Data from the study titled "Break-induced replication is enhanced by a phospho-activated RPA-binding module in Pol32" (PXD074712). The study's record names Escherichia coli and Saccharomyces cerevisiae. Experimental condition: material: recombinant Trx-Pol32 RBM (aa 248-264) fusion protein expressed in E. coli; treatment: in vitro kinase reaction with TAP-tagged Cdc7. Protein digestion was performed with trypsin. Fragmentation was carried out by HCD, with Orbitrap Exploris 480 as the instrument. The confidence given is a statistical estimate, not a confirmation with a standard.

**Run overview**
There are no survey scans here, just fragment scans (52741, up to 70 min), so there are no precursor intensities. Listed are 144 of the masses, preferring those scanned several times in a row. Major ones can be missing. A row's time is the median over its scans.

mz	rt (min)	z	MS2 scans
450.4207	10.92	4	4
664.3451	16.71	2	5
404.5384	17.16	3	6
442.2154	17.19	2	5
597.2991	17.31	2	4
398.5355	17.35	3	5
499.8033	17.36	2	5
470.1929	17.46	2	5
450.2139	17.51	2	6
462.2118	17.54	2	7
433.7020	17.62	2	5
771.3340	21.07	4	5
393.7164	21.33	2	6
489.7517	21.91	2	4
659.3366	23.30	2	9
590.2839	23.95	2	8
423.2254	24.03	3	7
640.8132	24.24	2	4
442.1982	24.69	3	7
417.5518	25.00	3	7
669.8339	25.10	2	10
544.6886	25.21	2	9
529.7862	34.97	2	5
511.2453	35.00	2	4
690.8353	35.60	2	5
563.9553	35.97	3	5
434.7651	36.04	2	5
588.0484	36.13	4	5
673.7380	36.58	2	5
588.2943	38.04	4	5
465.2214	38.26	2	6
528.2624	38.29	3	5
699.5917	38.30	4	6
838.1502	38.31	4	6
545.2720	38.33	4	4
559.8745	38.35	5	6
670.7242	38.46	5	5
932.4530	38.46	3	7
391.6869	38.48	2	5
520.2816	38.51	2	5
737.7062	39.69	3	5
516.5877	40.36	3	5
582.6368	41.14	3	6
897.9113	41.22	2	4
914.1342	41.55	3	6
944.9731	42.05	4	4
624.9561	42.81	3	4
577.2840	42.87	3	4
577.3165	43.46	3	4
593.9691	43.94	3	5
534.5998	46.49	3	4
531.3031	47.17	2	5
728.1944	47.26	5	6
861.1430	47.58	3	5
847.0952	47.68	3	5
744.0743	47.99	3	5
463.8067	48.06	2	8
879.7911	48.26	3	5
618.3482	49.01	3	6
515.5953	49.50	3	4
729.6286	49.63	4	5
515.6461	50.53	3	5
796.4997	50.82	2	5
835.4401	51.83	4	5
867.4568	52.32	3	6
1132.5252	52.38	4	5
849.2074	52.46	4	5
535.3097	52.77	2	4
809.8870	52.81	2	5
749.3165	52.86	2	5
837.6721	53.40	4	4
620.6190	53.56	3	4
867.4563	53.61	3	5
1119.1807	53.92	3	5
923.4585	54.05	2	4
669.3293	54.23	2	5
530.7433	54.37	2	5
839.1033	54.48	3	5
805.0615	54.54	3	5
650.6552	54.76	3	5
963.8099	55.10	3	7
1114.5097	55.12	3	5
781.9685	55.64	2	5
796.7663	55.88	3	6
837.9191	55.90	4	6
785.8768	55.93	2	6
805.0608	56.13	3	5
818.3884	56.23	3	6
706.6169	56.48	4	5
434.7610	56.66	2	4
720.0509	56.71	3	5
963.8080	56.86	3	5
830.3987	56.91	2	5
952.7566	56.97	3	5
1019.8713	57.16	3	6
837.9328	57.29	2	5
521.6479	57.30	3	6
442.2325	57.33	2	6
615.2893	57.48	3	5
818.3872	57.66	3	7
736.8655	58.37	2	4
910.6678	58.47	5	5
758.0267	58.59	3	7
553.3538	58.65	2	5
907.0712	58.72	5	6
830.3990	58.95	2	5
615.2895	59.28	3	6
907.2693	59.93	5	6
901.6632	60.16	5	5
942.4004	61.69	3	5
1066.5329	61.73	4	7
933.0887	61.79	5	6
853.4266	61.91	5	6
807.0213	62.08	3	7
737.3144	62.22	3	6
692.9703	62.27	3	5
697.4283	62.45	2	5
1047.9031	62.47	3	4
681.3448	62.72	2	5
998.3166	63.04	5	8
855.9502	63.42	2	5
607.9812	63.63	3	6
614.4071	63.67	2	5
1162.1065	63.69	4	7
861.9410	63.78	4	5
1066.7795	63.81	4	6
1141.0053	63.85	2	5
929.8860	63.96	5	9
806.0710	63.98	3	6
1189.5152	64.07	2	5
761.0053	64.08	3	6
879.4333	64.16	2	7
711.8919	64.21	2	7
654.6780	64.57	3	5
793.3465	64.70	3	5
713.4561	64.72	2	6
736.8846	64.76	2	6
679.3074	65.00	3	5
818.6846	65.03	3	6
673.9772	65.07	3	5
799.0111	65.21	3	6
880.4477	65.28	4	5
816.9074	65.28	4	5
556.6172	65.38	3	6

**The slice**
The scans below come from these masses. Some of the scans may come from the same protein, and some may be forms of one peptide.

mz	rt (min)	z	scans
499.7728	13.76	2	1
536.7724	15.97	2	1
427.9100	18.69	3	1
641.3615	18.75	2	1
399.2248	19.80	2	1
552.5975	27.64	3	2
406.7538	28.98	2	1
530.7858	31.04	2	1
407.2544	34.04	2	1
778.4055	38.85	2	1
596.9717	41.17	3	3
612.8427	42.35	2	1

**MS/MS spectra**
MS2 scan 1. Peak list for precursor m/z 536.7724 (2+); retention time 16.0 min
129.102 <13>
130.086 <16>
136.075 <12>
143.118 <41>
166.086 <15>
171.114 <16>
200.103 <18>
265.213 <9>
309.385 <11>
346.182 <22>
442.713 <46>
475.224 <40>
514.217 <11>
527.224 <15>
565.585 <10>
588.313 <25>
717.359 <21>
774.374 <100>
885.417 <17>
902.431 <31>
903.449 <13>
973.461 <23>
Identified fragments:
346.18 → y3
475.22 → y4
588.31 → y5
717.36 → y6
774.37 → y7
902.43 → y8
973.46 → y9
171.11 → b2
885.42 → y8-NH3
442.71 → y8-H2O²⁺
143.12 → a2
200.10 → internal AQ
Candidates, best first: {"VAQGELENGR": "secure"}
Protein: Aminopeptidase N (pepN, P04825)

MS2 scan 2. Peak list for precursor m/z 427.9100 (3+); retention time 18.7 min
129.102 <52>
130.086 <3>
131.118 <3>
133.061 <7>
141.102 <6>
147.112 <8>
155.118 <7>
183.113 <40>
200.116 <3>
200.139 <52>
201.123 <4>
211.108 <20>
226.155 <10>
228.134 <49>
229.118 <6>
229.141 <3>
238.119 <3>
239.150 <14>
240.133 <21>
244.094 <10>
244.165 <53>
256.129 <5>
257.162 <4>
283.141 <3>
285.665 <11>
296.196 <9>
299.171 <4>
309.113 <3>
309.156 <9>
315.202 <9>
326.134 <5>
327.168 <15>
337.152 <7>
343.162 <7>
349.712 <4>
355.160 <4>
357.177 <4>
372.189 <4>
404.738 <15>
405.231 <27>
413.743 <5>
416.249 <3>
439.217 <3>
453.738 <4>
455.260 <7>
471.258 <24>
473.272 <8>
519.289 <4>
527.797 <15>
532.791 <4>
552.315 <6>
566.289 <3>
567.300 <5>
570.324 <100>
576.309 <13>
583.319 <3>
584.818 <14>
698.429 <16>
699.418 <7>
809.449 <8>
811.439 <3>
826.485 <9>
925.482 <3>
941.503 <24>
Identified fragments:
147.11 → y1
244.17 → y2
315.20 → y3
416.25 → y4
473.27 → y5
570.32 → y6
285.67 → y6²⁺
349.71 → y7²⁺
826.49 → y8
413.74 → y8²⁺
941.50 → y9
471.26 → y9²⁺
527.80 → y10²⁺
584.82 → y11²⁺
228.13 → b2
809.45 → b7
405.23 → b7²⁺
129.10 → y1-H2O
130.09 → y1-NH3
226.16 → y2-H2O
200.12 → y4-NH3²⁺
455.26 → y5-H2O
552.32 → y6-H2O
404.74 → y8-H2O²⁺
519.29 → y10-NH3²⁺
576.31 → y11-NH3²⁺
211.11 → b2-NH3
439.22 → b4-NH3
566.29 → b5-H2O
200.14 → a2
201.12 → internal ID-CO
229.12 → internal ID
238.12 → internal PGT-H2O
244.09 → internal DQ
256.13 → internal PGT
257.16 → internal QK
327.17 → internal PGTA
343.16 → internal NID
357.18 → internal IDQ
372.19 → internal DQK
Candidates, best first: {"LNIDQKPGTAPK": "favoured"}

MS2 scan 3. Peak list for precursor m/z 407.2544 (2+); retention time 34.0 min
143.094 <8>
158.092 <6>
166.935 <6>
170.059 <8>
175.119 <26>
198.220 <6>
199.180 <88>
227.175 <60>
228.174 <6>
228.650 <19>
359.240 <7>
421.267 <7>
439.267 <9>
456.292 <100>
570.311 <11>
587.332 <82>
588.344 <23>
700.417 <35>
Identified fragments:
175.12 → y1
359.24 → y3
456.29 → y4
228.65 → y4²⁺
587.33 → y5
700.42 → y6
227.18 → b2
158.09 → y1-NH3
439.27 → y4-NH3
570.31 → y5-NH3
199.18 → a2
Candidates, best first: {"ILMPALR": "secure"}
Protein: Tryptophan synthase beta chain (trpB, Q8X7B6)

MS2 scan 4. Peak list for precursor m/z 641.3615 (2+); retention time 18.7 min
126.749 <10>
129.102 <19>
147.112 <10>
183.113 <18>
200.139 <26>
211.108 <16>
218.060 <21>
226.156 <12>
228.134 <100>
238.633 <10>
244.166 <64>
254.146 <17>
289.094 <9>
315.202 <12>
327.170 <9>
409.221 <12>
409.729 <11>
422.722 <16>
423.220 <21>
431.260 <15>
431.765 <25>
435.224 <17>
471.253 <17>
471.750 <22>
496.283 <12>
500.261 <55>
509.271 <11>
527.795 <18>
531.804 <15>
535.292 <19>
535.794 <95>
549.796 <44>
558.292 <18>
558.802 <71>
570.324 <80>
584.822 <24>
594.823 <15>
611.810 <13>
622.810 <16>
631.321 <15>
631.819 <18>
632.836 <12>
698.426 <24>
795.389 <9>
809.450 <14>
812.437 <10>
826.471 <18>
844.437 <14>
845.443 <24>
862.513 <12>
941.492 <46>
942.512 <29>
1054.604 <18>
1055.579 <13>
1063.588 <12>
Identified fragments:
147.11 → y1
244.17 → y2
315.20 → y3
570.32 → y6
698.43 → y7
826.47 → y8
941.49 → y9
471.25 → y9²⁺
1054.60 → y10
527.80 → y10²⁺
584.82 → y11²⁺
228.13 → b2
809.45 → b7
129.10 → y1-H2O
226.16 → y2-H2O
211.11 → b2-NH3
200.14 → a2
632.84 → p-NH3²⁺
Candidates, best first: {"LNIDQKPGTAPK": "favoured"}

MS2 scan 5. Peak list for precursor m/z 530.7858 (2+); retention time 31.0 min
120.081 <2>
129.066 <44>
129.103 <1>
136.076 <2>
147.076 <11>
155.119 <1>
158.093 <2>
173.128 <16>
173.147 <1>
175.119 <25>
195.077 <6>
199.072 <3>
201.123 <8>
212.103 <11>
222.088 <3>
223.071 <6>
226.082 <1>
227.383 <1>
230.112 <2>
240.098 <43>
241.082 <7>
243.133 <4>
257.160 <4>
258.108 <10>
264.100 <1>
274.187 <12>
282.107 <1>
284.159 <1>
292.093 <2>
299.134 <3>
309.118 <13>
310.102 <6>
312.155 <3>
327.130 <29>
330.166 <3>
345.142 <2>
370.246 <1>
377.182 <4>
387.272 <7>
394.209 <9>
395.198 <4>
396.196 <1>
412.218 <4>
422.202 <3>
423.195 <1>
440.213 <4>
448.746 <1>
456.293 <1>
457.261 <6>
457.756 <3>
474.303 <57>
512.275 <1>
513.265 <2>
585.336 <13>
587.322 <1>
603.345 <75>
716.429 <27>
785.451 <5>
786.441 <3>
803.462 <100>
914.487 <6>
Identified fragments:
175.12 → y1
274.19 → y2
387.27 → y3
474.30 → y4
603.35 → y5
716.43 → y6
803.46 → y7
258.11 → b2
345.14 → b3
158.09 → y1-NH3
257.16 → y2-NH3
370.25 → y3-NH3
456.29 → y4-H2O
585.34 → y5-H2O
785.45 → y7-H2O
786.44 → y7-NH3
914.49 → y8-NH3
457.26 → y8-H2O²⁺
240.10 → b2-H2O
241.08 → b2-NH3
327.13 → b3-H2O
440.21 → b4-H2O
230.11 → a2
173.13 → internal SL-CO
201.12 → internal SL
243.13 → internal LE
312.16 → internal SLE-H2O
330.17 → internal SLE
Candidates, best first: {"EQSLESLVR": "secure"}
Protein: Diguanylate cyclase DgcP (dgcP, P76245)

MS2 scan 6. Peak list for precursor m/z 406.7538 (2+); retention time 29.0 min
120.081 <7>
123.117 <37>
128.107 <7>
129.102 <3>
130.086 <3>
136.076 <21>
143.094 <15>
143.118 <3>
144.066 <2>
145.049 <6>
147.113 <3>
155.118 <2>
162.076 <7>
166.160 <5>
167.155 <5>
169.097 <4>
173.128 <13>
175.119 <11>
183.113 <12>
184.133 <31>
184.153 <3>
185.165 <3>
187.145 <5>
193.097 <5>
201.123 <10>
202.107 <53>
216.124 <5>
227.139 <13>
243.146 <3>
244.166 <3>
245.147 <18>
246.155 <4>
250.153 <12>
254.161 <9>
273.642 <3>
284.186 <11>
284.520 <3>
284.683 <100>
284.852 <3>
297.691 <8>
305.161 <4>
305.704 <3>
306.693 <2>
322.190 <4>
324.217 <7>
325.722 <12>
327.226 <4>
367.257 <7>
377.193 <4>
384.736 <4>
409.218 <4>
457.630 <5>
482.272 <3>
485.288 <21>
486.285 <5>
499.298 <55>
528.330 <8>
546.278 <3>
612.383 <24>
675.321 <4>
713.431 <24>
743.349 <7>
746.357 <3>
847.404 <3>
Identified fragments:
175.12 → y1
499.30 → y4
250.15 → y4²⁺
612.38 → y5
306.69 → y5²⁺
713.43 → y6
201.12 → b2
482.27 → y4-NH3
183.11 → b2-H2O
173.13 → a2
Candidates, best first: {"VTLPNIR": "probable"}
Protein: Sulfate transport system permease protein CysW (cysW, P0AEB0)

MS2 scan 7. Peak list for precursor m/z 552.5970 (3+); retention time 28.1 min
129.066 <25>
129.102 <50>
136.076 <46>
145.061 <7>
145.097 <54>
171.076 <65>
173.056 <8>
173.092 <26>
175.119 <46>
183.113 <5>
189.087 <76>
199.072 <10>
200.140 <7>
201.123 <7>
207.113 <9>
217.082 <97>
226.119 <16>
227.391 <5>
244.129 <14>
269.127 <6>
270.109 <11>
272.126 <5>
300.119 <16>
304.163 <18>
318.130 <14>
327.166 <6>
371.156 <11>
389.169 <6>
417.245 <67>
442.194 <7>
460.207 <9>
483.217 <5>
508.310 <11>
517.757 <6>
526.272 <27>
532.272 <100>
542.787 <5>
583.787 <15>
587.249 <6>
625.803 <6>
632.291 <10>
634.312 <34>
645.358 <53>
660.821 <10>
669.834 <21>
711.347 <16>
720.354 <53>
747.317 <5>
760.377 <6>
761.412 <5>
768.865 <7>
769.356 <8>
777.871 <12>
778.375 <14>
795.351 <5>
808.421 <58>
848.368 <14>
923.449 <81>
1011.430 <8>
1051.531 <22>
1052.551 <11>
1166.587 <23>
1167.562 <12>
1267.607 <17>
Identified fragments:
175.12 → y1
304.16 → y2
417.25 → y3
532.27 → y4
645.36 → y5
808.42 → y6
923.45 → y7
1051.53 → y8
526.27 → y8²⁺
1166.59 → y9
583.79 → y9²⁺
1267.61 → y10
634.31 → y10²⁺
669.83 → y11²⁺
720.35 → y12²⁺
777.87 → y13²⁺
217.08 → b2
318.13 → b3
389.17 → b4
848.37 → b8
1011.43 → b9
517.76 → y8-NH3²⁺
625.80 → y10-NH3²⁺
660.82 → y11-H2O²⁺
711.35 → y12-H2O²⁺
768.87 → y13-H2O²⁺
769.36 → y13-NH3²⁺
199.07 → b2-H2O
300.12 → b3-H2O
371.16 → b4-H2O
189.09 → a2
145.10 → internal TA-CO
173.09 → internal TA
244.13 → internal DK
460.21 → internal TDKD
136.08 → imm. Y
778.38 → y13²⁺+i
Candidates, best first: {"TDTATDKDYLDIER": "secure"}
Protein: Aminopeptidase N (pepN, P04825)

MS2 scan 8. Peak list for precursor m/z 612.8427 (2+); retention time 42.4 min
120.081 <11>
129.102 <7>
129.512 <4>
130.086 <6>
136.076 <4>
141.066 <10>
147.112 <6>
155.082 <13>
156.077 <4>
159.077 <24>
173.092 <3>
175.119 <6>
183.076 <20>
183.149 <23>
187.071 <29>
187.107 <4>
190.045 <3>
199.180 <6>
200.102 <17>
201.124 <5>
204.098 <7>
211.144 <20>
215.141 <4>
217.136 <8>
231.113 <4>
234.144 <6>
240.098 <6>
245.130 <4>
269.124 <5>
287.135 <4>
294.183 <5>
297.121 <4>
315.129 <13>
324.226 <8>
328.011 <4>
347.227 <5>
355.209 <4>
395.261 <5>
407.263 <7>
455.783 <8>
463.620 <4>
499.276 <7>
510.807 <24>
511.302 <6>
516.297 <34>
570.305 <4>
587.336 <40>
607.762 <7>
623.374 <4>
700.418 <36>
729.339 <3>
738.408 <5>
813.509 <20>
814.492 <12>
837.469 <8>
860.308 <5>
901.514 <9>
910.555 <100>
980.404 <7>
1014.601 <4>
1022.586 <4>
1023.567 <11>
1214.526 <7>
Identified fragments:
175.12 → y1
516.30 → y4
587.34 → y5
700.42 → y6
813.51 → y7
910.56 → y8
455.78 → y8²⁺
187.07 → b2
315.13 → b3
570.31 → y5-NH3
511.30 → y9-NH3²⁺
297.12 → b3-H2O
901.51 → b9-H2O
159.08 → a2
287.14 → a3
183.15 → internal PL-CO
211.14 → internal PL
217.14 → internal LM-CO
245.13 → internal LM
324.23 → internal PLL
Candidates, best first: {"GEQPLLAPLMR": "secure"}
Protein: Uncharacterized protein YbgA (ybgA, P24252)
Apparently also in the isolation window: AQSVVDYLISK [z=2] - y1 147.11, b2 200.10, y2 234.14, y3 347.23, y5 623.37, y6 738.41, y7 837.47, y9 1023.57

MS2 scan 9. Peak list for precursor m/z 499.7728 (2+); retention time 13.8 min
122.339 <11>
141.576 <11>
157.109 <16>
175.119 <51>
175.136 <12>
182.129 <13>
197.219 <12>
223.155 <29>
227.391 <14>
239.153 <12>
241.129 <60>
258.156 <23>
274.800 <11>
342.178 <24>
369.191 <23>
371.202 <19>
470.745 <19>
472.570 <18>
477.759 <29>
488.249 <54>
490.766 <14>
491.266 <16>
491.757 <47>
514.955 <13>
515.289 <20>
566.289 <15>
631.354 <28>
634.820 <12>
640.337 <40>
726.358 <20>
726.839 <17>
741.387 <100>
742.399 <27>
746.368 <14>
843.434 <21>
Identified fragments:
175.12 → y1
515.29 → y5
741.39 → y7
371.20 → y7²⁺
258.16 → b2
640.34 → b6
157.11 → y1-H2O
342.18 → y3-NH3
241.13 → b2-NH3
490.77 → p-H2O²⁺
491.27 → p-NH3²⁺
Candidates, best first: {"TRPEGVPSR": "probable"}
Protein: Lipid A biosynthesis lauroyltransferase (lpxL, P0ACV1)

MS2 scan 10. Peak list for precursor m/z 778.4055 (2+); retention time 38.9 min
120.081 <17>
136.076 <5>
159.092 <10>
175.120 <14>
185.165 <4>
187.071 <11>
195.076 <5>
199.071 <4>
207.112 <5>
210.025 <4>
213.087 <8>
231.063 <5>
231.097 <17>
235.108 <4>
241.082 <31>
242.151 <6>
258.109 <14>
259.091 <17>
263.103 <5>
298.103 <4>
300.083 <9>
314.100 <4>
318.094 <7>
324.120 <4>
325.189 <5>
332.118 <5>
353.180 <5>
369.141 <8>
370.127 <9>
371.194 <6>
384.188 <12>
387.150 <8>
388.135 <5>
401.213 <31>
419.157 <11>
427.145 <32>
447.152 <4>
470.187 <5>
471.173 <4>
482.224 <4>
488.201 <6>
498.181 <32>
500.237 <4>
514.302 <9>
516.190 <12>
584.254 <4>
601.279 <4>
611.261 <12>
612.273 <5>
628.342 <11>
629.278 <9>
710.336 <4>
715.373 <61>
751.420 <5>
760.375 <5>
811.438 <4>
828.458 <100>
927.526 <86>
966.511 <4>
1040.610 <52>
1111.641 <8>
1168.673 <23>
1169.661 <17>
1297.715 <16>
Identified fragments:
175.12 → y1
401.21 → y3
514.30 → y4
628.34 → y5
715.37 → y6
828.46 → y7
927.53 → y8
1040.61 → y9
1111.64 → y10
1168.67 → y11
1297.72 → y12
259.09 → b2
388.14 → b3
516.19 → b5
629.28 → b6
384.19 → y3-NH3
811.44 → y7-NH3
241.08 → b2-H2O
370.13 → b3-H2O
427.15 → b4-H2O
498.18 → b5-H2O
611.26 → b6-H2O
710.34 → b7-H2O
231.10 → a2
488.20 → a5
601.28 → a6
187.07 → internal EG
242.15 → internal GAL
258.11 → internal EGA
325.19 → internal NLP
371.19 → internal EGAL
387.15 → internal EEGA
Candidates, best first: {"EEEGALVISNLPER": "secure"}
Protein: Aminopeptidase N (pepN, P04825)

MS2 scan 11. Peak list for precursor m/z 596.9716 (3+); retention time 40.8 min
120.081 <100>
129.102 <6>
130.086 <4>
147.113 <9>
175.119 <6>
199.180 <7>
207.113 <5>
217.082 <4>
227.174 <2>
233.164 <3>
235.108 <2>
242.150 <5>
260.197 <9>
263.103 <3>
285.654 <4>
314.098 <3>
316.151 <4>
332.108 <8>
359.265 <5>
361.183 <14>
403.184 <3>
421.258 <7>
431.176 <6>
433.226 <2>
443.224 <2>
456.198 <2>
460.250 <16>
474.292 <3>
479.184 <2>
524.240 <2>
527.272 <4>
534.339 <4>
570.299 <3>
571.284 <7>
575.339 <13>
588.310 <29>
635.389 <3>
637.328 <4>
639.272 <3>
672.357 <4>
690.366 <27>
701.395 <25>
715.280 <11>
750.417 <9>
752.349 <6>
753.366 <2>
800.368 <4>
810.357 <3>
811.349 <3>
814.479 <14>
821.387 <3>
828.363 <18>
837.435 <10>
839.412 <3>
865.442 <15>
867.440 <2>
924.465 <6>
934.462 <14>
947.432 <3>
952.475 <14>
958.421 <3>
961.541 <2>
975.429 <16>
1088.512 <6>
Identified fragments:
175.12 → y1
361.18 → y3
460.25 → y4
588.31 → y5
701.40 → y6
814.48 → y7
961.54 → y8
456.20 → b4
715.28 → b7
828.36 → b8
975.43 → b9
1088.51 → b10
443.22 → y4-NH3
570.30 → y5-H2O
571.28 → y5-NH3
285.65 → y5-H2O²⁺
810.36 → b8-H2O
800.37 → a8
947.43 → a9
199.18 → internal LI-CO
227.17 → internal LI
242.15 → internal IQ
120.08 → imm. F
Candidates, best first: {"FGHNSGDLFLIQVGER": "secure"}
Protein: Diguanylate cyclase DgcP (dgcP, P76245)

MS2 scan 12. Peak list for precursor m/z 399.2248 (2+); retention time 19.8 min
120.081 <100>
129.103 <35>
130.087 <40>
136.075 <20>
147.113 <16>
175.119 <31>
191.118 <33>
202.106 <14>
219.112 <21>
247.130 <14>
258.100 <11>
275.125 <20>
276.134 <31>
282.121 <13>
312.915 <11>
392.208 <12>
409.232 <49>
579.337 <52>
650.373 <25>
Identified fragments:
175.12 → y1
409.23 → y3
579.34 → y5
650.37 → y6
219.11 → b2
276.13 → b3
392.21 → y3-NH3
191.12 → a2
120.08 → imm. F
Candidates, best first: {"FAGIPHR": "secure"}
Protein: Lipopolysaccharide heptosyltransferase 2 (waaF, P37692)

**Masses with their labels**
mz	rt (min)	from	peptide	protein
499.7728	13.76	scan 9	TRPEGVPSR	lpxL
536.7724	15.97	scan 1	VAQGELENGR	pepN
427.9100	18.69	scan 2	LNIDQKPGTAPK (uncertain)	-
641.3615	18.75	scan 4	LNIDQKPGTAPK (uncertain)	-
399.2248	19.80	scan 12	FAGIPHR	waaF
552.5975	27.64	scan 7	TDTATDKDYLDIER	pepN
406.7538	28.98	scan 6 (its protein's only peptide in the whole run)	VTLPNIR	cysW (rests on one peptide)
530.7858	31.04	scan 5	EQSLESLVR	dgcP
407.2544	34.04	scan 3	ILMPALR	trpB
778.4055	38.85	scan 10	EEEGALVISNLPER	pepN
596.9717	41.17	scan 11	FGHNSGDLFLIQVGER	dgcP
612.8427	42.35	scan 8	GEQPLLAPLMR	ybgA

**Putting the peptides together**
- Scans 1, 7 and 10: 3 peptides of Aminopeptidase N (pepN, P04825). These scans cover residues 76-89, 162-171 and 280-293 of its 870 residues.
- Scans 5 and 11: 2 peptides of Diguanylate cyclase DgcP (dgcP, P76245). These scans cover residues 16-24 and 223-238 of its 341 residues.